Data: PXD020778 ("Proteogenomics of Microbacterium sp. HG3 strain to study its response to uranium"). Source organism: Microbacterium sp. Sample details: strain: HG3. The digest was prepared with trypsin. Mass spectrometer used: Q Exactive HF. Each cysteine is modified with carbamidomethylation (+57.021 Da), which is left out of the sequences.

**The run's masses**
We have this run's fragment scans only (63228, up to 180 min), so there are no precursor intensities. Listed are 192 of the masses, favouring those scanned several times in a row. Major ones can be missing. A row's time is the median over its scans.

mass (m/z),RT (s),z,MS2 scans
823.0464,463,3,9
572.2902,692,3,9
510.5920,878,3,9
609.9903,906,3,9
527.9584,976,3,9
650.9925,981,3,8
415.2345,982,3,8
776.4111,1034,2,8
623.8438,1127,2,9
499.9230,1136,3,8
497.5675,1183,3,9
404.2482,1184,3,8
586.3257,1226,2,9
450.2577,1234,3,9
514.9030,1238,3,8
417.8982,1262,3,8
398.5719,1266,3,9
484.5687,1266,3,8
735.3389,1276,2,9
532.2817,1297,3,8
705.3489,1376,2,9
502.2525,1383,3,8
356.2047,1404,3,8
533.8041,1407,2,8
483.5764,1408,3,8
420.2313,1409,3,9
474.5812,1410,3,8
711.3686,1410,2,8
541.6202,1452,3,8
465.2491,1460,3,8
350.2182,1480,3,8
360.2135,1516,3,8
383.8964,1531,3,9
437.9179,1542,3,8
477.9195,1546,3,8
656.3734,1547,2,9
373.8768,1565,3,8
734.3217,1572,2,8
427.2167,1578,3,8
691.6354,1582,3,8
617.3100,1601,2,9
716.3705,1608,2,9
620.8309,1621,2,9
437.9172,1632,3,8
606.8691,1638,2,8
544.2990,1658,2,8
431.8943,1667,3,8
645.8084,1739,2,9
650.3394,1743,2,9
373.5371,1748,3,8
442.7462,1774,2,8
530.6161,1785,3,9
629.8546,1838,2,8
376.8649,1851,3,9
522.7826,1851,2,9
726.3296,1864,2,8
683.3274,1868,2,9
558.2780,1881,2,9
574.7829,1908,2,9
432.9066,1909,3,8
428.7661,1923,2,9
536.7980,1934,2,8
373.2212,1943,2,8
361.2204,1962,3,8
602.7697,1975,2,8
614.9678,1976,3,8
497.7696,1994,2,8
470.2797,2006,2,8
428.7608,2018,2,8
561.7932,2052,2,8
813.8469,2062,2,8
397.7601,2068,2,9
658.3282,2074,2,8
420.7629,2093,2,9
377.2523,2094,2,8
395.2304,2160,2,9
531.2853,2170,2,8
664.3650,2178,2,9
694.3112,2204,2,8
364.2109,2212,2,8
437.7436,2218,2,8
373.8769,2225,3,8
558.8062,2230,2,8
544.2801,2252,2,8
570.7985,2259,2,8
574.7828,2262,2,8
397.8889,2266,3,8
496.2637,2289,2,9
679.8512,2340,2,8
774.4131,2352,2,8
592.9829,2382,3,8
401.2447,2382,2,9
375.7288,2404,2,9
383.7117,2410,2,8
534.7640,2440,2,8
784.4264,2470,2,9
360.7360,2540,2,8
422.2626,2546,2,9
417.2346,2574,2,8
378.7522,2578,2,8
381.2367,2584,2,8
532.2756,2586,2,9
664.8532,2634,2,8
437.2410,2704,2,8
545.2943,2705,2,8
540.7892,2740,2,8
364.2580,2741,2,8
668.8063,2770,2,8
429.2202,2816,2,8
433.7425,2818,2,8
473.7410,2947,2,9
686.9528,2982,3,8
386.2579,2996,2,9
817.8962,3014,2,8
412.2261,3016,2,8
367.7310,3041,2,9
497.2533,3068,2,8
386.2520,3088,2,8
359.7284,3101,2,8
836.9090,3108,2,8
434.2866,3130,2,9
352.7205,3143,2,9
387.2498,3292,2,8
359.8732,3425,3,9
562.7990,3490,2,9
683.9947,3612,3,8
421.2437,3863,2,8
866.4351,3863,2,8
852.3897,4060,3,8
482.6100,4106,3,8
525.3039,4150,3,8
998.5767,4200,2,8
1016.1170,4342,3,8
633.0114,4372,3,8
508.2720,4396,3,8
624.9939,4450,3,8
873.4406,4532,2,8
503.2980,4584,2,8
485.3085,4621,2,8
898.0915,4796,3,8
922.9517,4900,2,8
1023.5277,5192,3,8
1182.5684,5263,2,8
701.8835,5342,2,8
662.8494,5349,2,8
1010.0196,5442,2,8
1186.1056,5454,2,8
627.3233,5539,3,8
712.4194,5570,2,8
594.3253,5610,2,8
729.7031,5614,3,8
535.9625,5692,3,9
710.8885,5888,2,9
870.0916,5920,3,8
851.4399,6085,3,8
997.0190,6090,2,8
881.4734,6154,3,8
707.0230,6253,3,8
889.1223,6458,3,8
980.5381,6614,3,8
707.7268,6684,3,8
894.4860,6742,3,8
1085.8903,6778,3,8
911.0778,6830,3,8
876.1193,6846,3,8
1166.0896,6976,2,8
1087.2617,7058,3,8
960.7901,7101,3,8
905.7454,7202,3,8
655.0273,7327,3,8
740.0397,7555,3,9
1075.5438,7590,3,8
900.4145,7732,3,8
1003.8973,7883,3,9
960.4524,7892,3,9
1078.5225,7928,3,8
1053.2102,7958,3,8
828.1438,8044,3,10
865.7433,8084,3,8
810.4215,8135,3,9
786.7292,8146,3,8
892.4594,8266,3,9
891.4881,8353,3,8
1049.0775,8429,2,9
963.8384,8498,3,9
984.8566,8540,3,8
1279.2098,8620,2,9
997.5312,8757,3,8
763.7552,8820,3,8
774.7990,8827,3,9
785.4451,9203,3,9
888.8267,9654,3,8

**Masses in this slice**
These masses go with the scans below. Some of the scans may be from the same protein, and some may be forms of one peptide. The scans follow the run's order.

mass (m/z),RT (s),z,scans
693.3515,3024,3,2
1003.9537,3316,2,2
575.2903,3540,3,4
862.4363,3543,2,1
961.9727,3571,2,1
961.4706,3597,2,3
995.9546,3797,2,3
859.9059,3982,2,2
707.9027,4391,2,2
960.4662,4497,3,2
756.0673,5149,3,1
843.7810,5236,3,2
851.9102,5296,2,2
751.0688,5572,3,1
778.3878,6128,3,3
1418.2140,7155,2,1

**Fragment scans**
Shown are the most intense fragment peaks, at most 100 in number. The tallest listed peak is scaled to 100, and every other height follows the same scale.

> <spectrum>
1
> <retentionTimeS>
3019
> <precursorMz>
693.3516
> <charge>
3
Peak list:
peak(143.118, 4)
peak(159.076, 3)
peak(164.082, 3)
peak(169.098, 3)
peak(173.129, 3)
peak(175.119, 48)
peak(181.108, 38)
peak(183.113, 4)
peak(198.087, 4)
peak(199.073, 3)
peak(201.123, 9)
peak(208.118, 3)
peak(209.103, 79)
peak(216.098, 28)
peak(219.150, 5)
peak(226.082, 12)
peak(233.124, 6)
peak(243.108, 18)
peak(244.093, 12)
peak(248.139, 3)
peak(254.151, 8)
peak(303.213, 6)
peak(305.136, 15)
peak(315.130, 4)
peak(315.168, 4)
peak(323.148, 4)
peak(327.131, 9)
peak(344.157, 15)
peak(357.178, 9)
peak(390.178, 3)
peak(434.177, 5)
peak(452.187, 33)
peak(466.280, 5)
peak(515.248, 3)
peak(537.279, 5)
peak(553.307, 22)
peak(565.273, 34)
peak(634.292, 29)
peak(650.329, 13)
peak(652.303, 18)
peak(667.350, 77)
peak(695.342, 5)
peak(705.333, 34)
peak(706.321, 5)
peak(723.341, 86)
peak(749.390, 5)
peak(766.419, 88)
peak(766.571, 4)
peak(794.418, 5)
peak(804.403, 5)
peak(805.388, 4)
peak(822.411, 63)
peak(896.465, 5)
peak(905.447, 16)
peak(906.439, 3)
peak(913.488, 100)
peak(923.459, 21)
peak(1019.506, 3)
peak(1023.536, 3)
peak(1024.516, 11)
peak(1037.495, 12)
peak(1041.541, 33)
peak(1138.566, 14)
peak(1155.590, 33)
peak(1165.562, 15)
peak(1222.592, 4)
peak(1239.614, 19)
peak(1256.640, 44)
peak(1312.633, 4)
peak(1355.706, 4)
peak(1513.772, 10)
First choice: HANEISAVTNQFVNSYKR
Estimated confidence: 0.99
Fragment matches: 159.076: SA internal | 173.129: IS-CO internal | 175.119: y1+ | 181.108: a2+ | 183.113: IS-H2O internal | 198.087: TN-H2O internal | 201.123: IS internal | 209.103: b2+ | 216.098: TN internal | 226.082: NE-H2O internal | 243.108: NQ internal | 244.093: NE internal | 303.213: y2+ | 305.136: b3-H2O+ | 315.130: ANE internal | 315.168: VTN internal | 323.148: b3+ | 344.157: TNQ internal | 357.178: NEI internal | 390.178: NQF internal | 434.177: b4-H2O+ | 452.187: b4+ | 466.280: y3+ | 537.279: a5+ | 553.307: y4+ | 565.273: b5+ | 634.292: b6-H2O+ | 650.329: y5-NH3+ | 652.303: b6+ | 667.350: y5+ | 695.342: a7+ | 705.333: b7-H2O+ | 706.321: b7-NH3+ | 723.341: b7+ | 749.390: y6-NH3+ | 766.419: y6+ | 794.418: a8+ | 804.403: b8-H2O+ | 805.388: b8-NH3+ | 822.411: b8+ | 896.465: y7-NH3+ | 905.447: b9-H2O+ | 906.439: b9-NH3+ | 913.488: y7+ | 923.459: b9+ | 1023.536: y8-H2O+ | 1024.516: y8-NH3+ | 1037.495: b10+ | 1041.541: y8+ | 1138.566: y9-NH3+ | 1155.590: y9+ | 1165.562: b11+ | 1239.614: y10-NH3+ | 1256.640: y10+ | 1312.633: b12+ | 1355.706: y11+ | 1513.772: y13+

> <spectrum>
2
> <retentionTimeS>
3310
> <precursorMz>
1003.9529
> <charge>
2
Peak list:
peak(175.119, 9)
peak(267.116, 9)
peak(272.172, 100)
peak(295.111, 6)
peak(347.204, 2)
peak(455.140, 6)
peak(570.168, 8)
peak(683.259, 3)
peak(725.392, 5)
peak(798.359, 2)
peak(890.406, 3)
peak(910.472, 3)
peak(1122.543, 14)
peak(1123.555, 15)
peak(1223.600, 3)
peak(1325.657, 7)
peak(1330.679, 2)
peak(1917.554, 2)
First choice: M(+15.99)FCDLTTPDGQPAVADPR
Estimated confidence: 0.75
Not ruled out: M(+15.99)FCDITTPDGQPAVADPR (0.25)
The I/L forms fit the peaks equally well.
Fragment matches for the leading candidate: 175.119: y1+ | 267.116: a2+ | 272.172: y2+ | 295.111: b2+ | 455.140: b3+ | 570.168: b4+ | 683.259: b5+ | 725.392: y7+ | 910.472: y9+ | 1122.543: y11+ | 1123.555: y11+ iso1 | 1223.600: y12+

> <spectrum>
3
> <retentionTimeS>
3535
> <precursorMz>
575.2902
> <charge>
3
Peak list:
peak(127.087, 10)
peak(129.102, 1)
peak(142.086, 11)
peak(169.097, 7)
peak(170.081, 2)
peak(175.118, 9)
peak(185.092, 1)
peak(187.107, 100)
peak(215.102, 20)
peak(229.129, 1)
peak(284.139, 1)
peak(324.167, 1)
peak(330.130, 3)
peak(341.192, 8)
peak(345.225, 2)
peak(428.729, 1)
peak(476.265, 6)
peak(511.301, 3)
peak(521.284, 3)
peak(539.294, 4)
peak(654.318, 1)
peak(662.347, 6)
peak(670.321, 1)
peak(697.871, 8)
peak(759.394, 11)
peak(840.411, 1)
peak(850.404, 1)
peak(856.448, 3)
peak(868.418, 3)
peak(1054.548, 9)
First choice: DVDPSRPTPPWMVAR
Estimated confidence: 0.99
Fragment matches: 175.118: y1+ | 185.092: PS internal | 187.107: a2+ | 215.102: b2+ | 229.129: y2-NH3+ | 284.139: PW internal | 330.130: b3+ | 341.192: PSR internal | 345.225: y3+ | 428.729: y7++ | 476.265: y4+ | 539.294: PSRPT internal | 662.347: y5+ | 670.321: b6+ | 697.871: y12++ | 759.394: y6+ | 850.404: b8-H2O+ | 856.448: y7+ | 868.418: b8+ | 1054.548: y9+

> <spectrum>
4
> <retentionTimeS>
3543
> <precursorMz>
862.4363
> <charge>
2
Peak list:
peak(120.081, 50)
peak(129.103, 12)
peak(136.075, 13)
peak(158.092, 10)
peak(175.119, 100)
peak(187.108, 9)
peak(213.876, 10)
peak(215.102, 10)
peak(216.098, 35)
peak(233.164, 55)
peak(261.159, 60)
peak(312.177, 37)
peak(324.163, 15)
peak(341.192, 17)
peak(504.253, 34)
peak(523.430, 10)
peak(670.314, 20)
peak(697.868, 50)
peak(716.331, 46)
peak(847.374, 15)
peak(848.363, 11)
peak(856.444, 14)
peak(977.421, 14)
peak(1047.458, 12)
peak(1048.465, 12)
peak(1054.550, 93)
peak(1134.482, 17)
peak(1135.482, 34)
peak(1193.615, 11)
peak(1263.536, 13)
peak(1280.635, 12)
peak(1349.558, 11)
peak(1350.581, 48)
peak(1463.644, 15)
The same neutral mass as scan 3, in a different charge state and at about the same time. Shared peaks include scan 3's b2+, b6+, y1+, y7+, y9+ and y12++.
First choice: DVDPSRPTPPWMVAR
Estimated confidence: 0.90
Fragment matches: 158.092: y1-NH3+ | 175.119: y1+ | 187.108: a2+ | 215.102: b2+ | 341.192: PSR internal | 670.314: b6+ | 697.868: y12++ | 856.444: y7+ | 1054.550: y9+ | 1193.615: y10-NH3+
Looks chimeric with: LFLSGASAEMPDSQNR (2+, m/z 861.91): 261.159: b2+ | 504.253: y4+ | 716.331: y6+ | 847.374: y7+ | 1047.458: y9+ | 1134.482: y10+

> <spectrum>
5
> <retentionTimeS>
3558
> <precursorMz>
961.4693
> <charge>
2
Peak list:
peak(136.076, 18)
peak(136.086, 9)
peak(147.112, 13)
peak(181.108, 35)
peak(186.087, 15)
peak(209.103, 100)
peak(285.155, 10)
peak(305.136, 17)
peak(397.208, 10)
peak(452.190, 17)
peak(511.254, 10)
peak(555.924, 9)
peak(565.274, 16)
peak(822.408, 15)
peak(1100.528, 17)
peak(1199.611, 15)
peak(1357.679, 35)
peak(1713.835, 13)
Relative to scan 1, this peptide measures about 156.11 Da lighter. Shared peaks include that scan's b2+, b4+, b5+ and b8+. Moved by the same mass: that scan's y4+ to 397.208 (y3+ here), y5+ to 511.254 (y4+ here), y10+ to 1100.528 (y9+ here), y11+ to 1199.611 (y10+ here), y13+ to 1357.679 (y12+ here).
First choice: HANEISAVTNQFVNSYK
Estimated confidence: 0.90
Fragment matches: 136.076: immonium Y | 147.112: y1+ | 181.108: a2+ | 186.087: AN internal | 209.103: b2+ | 305.136: b3-H2O+ | 397.208: y3+ | 452.190: b4+ | 511.254: y4+ | 565.274: b5+ | 822.408: b8+ | 1100.528: y9+ | 1199.611: y10+ | 1357.679: y12+ | 1713.835: y15+

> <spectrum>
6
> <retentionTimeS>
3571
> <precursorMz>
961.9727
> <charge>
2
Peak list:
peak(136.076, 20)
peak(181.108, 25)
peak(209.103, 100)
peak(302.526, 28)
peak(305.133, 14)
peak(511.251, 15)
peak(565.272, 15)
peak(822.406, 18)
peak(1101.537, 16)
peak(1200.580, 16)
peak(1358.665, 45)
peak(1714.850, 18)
First choice: HANEISAVTNQ(+0.98)FVNSYK
Estimated confidence: 0.35
Not ruled out: HANEISAVTN(+0.98)QFVNSYK (0.35); HANEISAVTNQFVNSYK via the M+1 peak (0.10); another sequence or form (0.20)
Fragment matches for the leading candidate: 136.076: immonium Y | 181.108: a2+ | 209.103: b2+ | 305.133: b3-H2O+ | 511.251: y4+ | 565.272: b5+ | 822.406: b8+ | 1101.537: y9+ | 1200.580: y10+ | 1358.665: y12+ | 1714.850: y15+

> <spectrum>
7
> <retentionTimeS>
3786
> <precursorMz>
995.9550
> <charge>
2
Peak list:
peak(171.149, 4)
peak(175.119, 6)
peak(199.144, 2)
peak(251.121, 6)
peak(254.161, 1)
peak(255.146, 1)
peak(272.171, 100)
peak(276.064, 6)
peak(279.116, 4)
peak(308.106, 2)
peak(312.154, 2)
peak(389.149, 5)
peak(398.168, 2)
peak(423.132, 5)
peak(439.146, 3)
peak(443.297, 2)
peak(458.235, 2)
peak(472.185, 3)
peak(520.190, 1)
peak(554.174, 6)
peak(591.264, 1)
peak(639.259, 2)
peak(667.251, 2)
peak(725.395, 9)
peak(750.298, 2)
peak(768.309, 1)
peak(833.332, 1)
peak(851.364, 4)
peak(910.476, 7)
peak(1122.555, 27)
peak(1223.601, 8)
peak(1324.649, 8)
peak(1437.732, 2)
First choice: MFCDLTTPDGQPAVADPR
Estimated confidence: 0.75
Not ruled out: MFCDITTPDGQPAVADPR (0.25)
The I/L forms fit the peaks equally well.
Fragment matches for the leading candidate: 175.119: y1+ | 251.121: a2+ | 254.161: y2-H2O+ | 255.146: y2-NH3+ | 272.171: y2+ | 276.064: CD internal | 279.116: b2+ | 308.106: FC internal | 389.149: CDL internal | 398.168: PDGQ internal | 423.132: FCD internal | 439.146: b3+ | 458.235: y4+ | 554.174: b4+ | 639.259: a5+ | 667.251: b5+ | 725.395: y7+ | 750.298: b6-H2O+ | 768.309: b6+ | 910.476: y9+ | 1122.555: y11+ | 1223.601: y12+ | 1324.649: y13+ | 1437.732: y14+

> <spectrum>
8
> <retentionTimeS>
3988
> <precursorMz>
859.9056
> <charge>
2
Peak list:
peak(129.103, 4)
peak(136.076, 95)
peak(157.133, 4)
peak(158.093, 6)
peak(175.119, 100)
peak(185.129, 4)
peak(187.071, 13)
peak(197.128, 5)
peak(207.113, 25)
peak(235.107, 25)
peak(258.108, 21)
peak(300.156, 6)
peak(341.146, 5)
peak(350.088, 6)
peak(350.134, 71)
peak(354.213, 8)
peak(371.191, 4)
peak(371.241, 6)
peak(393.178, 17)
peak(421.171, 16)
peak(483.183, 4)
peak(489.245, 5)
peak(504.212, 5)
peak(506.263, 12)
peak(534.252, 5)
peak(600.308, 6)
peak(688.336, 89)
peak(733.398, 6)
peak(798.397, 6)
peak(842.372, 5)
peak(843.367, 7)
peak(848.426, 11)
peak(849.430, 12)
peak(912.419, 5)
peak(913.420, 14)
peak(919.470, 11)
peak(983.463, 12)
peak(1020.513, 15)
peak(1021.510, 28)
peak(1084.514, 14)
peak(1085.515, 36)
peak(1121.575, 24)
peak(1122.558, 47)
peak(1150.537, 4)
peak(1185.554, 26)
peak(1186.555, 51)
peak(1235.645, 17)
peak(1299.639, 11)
First choice: YADALTTADNIM(+15.99)TFR
Estimated confidence: 0.99
Fragment matches: 136.076: immonium Y | 157.133: AL-CO internal | 158.093: y1-NH3+ | 175.119: y1+ | 185.129: AL internal | 187.071: AD internal | 207.113: a2+ | 235.107: b2+ | 258.108: ADA internal | 300.156: DAL internal | 350.134: b3+ | 371.191: ADAL internal | 393.178: a4+ | 421.171: b4+ | 506.263: a5+ | 534.252: b5+ | 733.398: y6-CH4SO+ | 848.426: y7-CH4SO+ | 849.430: y7-CH4SO+ iso1 | 912.419: y7+ | 983.463: y8+ | 1020.513: y9-CH4SO+ | 1084.514: y9+ | 1185.554: y10+

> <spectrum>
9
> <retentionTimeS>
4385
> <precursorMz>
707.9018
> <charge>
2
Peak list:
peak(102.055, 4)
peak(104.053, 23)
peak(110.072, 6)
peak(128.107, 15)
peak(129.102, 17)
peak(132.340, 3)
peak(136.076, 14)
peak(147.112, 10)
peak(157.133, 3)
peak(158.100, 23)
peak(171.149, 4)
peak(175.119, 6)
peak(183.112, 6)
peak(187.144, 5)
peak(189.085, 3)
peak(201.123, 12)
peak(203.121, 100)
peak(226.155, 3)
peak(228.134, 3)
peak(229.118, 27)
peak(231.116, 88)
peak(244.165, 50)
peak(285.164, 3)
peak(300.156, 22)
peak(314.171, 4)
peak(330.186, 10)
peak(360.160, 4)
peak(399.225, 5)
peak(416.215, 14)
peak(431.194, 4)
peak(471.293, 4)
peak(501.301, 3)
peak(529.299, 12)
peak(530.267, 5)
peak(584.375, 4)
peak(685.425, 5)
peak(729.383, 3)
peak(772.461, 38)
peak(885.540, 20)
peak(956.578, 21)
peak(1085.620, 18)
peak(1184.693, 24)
First choice: MVVEAISTINIPK
Estimated confidence: 0.99
Fragment matches: 102.055: immonium E | 104.053: immonium M | 129.102: y1-H2O+ | 147.112: y1+ | 183.112: IS-H2O internal | 201.123: IS internal | 203.121: a2+ | 226.155: y2-H2O+ | 228.134: IN internal | 229.118: VE internal | 231.116: b2+ | 244.165: y2+ | 300.156: VEA internal | 314.171: EAI internal | 330.186: b3+ | 399.225: VVEA internal | 416.215: STIN internal | 471.293: y4+ | 530.267: b5+ | 584.375: y5+ | 685.425: y6+ | 772.461: y7+ | 885.540: y8+ | 956.578: y9+ | 1085.620: y10+ | 1184.693: y11+

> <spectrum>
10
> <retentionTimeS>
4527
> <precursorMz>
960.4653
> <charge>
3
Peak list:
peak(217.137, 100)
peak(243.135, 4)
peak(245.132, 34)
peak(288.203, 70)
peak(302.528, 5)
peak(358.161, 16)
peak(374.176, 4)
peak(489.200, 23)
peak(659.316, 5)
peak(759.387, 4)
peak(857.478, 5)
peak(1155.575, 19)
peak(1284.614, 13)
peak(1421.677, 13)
First choice: MLEDLGISVEFSHHEGGPGQNEIDLR
Estimated confidence: 0.90
Fragment matches: 217.137: a2+ | 243.135: LE internal | 245.132: b2+ | 288.203: y2+ | 358.161: LED internal | 374.176: b3+ | 489.200: b4+ | 659.316: b6+ | 759.387: y6+ | 1155.575: y11+ | 1284.614: y12+ | 1421.677: y13+

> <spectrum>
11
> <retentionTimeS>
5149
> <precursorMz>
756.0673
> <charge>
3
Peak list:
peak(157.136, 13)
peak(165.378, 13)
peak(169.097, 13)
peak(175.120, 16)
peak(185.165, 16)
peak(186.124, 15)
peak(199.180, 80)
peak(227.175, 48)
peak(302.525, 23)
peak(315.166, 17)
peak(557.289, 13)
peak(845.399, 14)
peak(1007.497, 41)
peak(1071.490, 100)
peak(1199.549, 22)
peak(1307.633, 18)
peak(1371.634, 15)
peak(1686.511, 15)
First choice: LINSLAGLITAGAPEISDM(+15.99)HAR
Estimated confidence: 0.90
Fragment matches: 169.097: AP internal | 175.120: y1+ | 199.180: a2+ | 227.175: b2+ | 315.166: INS internal | 845.399: y7+ | 1007.497: y9-CH4SO+ | 1071.490: y9+ | 1199.549: y11+ | 1307.633: y13-CH4SO+ | 1371.634: y13+

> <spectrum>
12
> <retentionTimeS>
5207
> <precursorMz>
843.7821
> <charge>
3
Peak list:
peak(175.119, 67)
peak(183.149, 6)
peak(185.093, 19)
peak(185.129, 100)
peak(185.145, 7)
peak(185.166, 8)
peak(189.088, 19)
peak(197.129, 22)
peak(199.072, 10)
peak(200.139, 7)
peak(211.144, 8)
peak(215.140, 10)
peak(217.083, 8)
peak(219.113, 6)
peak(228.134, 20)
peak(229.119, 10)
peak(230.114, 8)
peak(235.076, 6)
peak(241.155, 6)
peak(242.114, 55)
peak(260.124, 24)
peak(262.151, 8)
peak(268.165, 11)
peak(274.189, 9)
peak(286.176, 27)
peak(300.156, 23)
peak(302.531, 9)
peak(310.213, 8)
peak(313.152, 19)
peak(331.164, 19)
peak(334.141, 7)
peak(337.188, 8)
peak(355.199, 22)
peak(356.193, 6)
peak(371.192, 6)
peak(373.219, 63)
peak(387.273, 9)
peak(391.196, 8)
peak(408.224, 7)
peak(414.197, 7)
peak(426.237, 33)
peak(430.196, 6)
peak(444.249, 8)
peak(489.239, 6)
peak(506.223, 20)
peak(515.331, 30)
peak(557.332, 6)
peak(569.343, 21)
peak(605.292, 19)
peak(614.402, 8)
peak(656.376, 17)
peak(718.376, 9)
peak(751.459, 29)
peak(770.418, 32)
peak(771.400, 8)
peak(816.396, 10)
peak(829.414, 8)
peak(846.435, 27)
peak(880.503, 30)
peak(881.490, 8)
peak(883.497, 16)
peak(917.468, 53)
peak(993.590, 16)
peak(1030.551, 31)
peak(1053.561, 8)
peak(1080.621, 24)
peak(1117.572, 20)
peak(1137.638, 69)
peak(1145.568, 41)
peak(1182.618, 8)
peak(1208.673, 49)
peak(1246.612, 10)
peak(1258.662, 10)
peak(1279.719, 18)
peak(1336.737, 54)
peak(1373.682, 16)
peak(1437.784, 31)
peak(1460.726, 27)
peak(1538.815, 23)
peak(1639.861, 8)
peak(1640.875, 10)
First choice: AITSALDAFTTTGAAGSIEHVQLVR
Estimated confidence: 0.99
Fragment matches: 175.119: y1+ | 185.129: b2+ | 189.088: TS internal | 197.129: IT-H2O internal | 215.140: IT internal | 219.113: AF internal | 229.119: LD internal | 230.114: TGA internal | 242.114: TSA-H2O internal | 260.124: TSA internal | 268.165: b3-H2O+ | 274.189: y2+ | 286.176: b3+ | 300.156: ALD internal | 331.164: TTGA internal | 334.141: DAF internal | 355.199: b4-H2O+ | 371.192: ALDA internal | 387.273: y3+ | 426.237: b5-H2O+ | 444.249: b5+ | 515.331: y4+ | 557.332: b6+ | 614.402: y5+ | 751.459: y6+ | 880.503: y7+ | 993.590: y8+ | 1080.621: y9+ | 1137.638: y10+ | 1208.673: y11+ | 1279.719: y12+ | 1336.737: y13+ | 1437.784: y14+ | 1538.815: y15+ | 1639.861: y16+ | 1640.875: y16+ iso1
Looks chimeric with: GAVSDLDLAQIVDESR (2+, m/z 844.43): 228.134: b3+ | 262.151: y2+ | 391.196: y3+ | 430.196: b5+ | 506.223: y4+ | 605.292: y5+ | 718.376: y6+ | 846.435: y7+ | 917.468: y8+ | 1030.551: y9+ | 1258.662: y11+ | 1460.726: y13+

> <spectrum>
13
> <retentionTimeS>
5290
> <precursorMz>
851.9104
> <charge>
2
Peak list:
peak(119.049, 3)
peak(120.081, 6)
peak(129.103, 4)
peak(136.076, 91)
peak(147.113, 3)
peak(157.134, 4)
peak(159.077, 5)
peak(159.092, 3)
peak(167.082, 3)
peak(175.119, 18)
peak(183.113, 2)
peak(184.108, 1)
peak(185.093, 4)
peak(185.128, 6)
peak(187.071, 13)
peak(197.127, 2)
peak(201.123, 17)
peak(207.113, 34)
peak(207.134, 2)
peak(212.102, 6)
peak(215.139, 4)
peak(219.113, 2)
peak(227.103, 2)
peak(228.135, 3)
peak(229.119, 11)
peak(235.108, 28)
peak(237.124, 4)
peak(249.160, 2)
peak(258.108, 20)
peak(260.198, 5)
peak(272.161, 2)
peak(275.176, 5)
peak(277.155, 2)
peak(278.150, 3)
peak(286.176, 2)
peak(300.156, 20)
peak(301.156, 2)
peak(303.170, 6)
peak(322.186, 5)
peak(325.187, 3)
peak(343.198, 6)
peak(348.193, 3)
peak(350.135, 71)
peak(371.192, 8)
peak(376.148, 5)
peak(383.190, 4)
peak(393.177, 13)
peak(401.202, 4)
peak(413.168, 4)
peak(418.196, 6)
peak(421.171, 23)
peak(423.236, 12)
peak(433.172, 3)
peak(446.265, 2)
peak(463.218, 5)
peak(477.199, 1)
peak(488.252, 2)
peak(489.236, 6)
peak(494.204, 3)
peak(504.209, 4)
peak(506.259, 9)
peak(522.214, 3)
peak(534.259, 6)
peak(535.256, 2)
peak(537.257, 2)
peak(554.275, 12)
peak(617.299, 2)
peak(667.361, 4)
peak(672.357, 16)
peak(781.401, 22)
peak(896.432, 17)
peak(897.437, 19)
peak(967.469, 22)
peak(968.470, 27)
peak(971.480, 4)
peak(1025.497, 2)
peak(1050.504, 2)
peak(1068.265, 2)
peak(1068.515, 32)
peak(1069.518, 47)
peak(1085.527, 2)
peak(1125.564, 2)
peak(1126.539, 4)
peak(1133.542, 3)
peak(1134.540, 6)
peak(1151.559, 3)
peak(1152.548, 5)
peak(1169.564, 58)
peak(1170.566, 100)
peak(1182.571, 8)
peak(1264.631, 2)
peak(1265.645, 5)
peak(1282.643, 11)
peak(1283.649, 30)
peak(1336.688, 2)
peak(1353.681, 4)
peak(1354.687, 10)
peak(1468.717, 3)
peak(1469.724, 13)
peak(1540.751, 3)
Compared with scan 8, this peptide measures about 15.99 Da lighter. The peaks in common include that scan's b2+, b3+, b4+, b5+ and y1+. Shifted by that mass: that scan's y7+ to 896.432, y8+ to 967.469, y9+ to 1068.515, y10+ to 1169.564.
First choice: YADALTTADNIMTFR
Estimated confidence: 0.99
Fragment matches: 120.081: immonium F | 136.076: immonium Y | 157.134: AL-CO internal | 159.077: AD-CO internal | 175.119: y1+ | 185.128: AL internal | 187.071: AD internal | 197.127: LT-H2O internal | 207.113: a2+ | 215.139: LT internal | 228.135: NI internal | 235.108: b2+ | 258.108: ADA internal | 286.176: ALT internal | 300.156: DAL internal | 322.186: y2+ | 350.135: b3+ | 371.192: ADAL internal | 393.177: a4+ | 401.202: DALT internal | 421.171: b4+ | 423.236: y3+ | 506.259: a5+ | 534.259: b5+ | 537.257: y4-NH3+ | 554.275: y4+ | 617.299: b6-H2O+ | 667.361: y5+ | 781.401: y6+ | 896.432: y7+ | 967.469: y8+ | 968.470: y8+ iso1 | 1050.504: y9-H2O+ | 1068.515: y9+ | 1151.559: y10-H2O+ | 1152.548: y10-NH3+ | 1169.564: y10+ | 1264.631: y11-H2O+ | 1282.643: y11+ | 1353.681: y12+ | 1468.717: y13+

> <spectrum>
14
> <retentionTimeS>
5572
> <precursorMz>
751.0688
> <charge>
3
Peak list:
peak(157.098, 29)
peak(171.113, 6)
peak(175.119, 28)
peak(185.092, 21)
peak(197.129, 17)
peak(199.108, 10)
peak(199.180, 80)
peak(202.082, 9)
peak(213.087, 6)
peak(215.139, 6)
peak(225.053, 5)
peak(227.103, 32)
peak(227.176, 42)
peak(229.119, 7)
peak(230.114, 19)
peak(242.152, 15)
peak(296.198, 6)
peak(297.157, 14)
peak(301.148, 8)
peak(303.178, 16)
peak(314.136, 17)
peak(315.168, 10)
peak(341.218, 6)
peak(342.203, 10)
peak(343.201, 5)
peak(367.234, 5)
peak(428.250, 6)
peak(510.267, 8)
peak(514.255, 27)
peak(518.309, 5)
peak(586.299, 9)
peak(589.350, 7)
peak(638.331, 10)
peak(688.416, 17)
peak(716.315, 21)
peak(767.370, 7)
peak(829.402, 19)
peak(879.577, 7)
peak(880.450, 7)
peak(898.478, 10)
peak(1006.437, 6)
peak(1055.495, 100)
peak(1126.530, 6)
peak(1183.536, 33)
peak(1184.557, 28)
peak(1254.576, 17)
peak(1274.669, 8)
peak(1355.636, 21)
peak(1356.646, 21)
First choice: LINSLAGLITAGAPEISDMHAR via the M+1 peak
Estimated confidence: 0.98
Fragment matches: 171.113: GL internal | 175.119: y1+ | 197.129: IT-H2O internal | 199.108: PE-CO internal | 199.180: a2+ | 202.082: NS internal | 215.139: IT internal | 227.103: PE internal | 227.176: b2+ | 230.114: TAG internal | 242.152: LAG internal | 297.157: AGAP internal | 301.148: TAGA internal | 315.168: INS internal | 341.218: b3+ | 428.250: b4+ | 514.255: y4+ | 716.315: y6+ | 829.402: y7+ | 1055.495: y9+ | 1126.530: y10+ | 1355.636: y13+ | 1356.646: y13+ iso1

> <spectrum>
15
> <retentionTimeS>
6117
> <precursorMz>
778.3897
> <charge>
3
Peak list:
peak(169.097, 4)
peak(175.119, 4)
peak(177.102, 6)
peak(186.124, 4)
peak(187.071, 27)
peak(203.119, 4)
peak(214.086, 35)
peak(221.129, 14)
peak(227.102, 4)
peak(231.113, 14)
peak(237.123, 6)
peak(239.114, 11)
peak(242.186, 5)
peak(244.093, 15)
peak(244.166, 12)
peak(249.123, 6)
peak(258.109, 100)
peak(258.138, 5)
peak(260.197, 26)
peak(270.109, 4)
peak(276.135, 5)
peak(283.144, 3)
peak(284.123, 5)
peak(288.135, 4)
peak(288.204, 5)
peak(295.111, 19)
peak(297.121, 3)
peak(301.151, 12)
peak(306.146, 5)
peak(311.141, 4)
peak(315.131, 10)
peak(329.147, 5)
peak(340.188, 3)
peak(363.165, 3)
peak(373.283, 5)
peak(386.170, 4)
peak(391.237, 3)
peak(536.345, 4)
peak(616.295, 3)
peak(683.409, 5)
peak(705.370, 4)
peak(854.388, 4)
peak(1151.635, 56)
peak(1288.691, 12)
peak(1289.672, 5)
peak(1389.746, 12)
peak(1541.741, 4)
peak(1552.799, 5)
First choice: AADAGFTFYTHPEIEFYLLK
Estimated confidence: 0.98
Fragment matches: 187.071: AD internal | 221.129: FT-CO internal | 227.102: PE internal | 231.113: FT-H2O internal | 239.114: TH internal | 242.186: y2-H2O+ | 244.093: DAG internal | 249.123: FT internal | 258.109: b3+ | 260.197: y2+ | 276.135: AGF internal | 288.135: GFT-H2O internal | 301.151: a4+ | 306.146: GFT internal | 311.141: b4-H2O+ | 315.131: ADAG internal | 329.147: b4+ | 340.188: PEI internal | 373.283: y3+ | 386.170: b5+ | 536.345: y4+ | 616.295: PEIEF internal | 683.409: y5+ | 1151.635: y9+ | 1288.691: y10+ | 1389.746: y11+ | 1552.799: y12+

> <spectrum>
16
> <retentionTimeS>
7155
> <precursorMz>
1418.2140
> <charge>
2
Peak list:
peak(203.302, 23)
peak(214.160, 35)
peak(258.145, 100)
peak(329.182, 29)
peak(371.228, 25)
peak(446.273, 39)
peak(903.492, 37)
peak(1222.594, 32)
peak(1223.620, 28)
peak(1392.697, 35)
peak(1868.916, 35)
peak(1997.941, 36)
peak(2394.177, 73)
First choice: SVAIAPAEVEGAFAEGIGFDGSAIEGLTR via the M+1 peak
Estimated confidence: 0.40
Not ruled out: SVAIAPAEVEGAFAEGLGFDGSAIEGLTR via the M+1 peak (0.20); another sequence or form (0.40)
The I/L forms fit the peaks equally well.
Fragment matches for the leading candidate: 258.145: b3+ | 329.182: GSAI internal | 371.228: b4+ | 446.273: y4+ | 903.492: y9+ | 1222.594: y12+ | 1223.620: y25-H2O++ | 1392.697: y14+

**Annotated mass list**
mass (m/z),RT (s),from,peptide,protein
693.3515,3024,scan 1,HANEISAVTNQFVNSYKR,glnA
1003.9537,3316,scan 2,M(+15.99)FCDLTTPDGQPAVADPR (I or L uncertain),glnA
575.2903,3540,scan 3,DVDPSRPTPPWMVAR,-
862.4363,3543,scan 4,DVDPSRPTPPWMVAR,-
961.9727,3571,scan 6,HANEISAVTNQ(+0.98)FVNSYK (only a guess),"glnA, if the peptide is right"
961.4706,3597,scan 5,HANEISAVTNQFVNSYK,glnA
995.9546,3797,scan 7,MFCDLTTPDGQPAVADPR (I or L uncertain),glnA
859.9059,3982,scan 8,YADALTTADNIM(+15.99)TFR,a variant or close relative of glnA
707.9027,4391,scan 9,MVVEAISTINIPK,Proline/glycine betaine ABC transporter permease (A0AAJ6ANP3)
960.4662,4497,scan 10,MLEDLGISVEFSHHEGGPGQNEIDLR,glnA
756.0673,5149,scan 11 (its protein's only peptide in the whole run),LINSLAGLITAGAPEISDM(+15.99)HAR,DUF1844 domain-containing protein (A0A2T7WXF6) (rests on one peptide)
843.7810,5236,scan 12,AITSALDAFTTTGAAGSIEHVQLVR,-
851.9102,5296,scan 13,YADALTTADNIMTFR,a variant or close relative of glnA
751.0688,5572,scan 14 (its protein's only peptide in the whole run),LINSLAGLITAGAPEISDMHAR via the M+1 peak,DUF1844 domain-containing protein (A0A2T7WXF6) (rests on one peptide)
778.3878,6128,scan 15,AADAGFTFYTHPEIEFYLLK,glnA
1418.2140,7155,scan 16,SVAIAPAEVEGAFAEGIGFDGSAIEGLTR via the M+1 peak (only a guess),"glnA, if the peptide is right"

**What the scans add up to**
- Scans 1, 2, 5, 7, 8, 10, 13 and 15: 6 peptides of Type I glutamate--ammonia ligase (glnA, A0ACD4BAU1, Microbacterium maritypicum) or of its close relatives. Scans 6 and 16 may belong here too.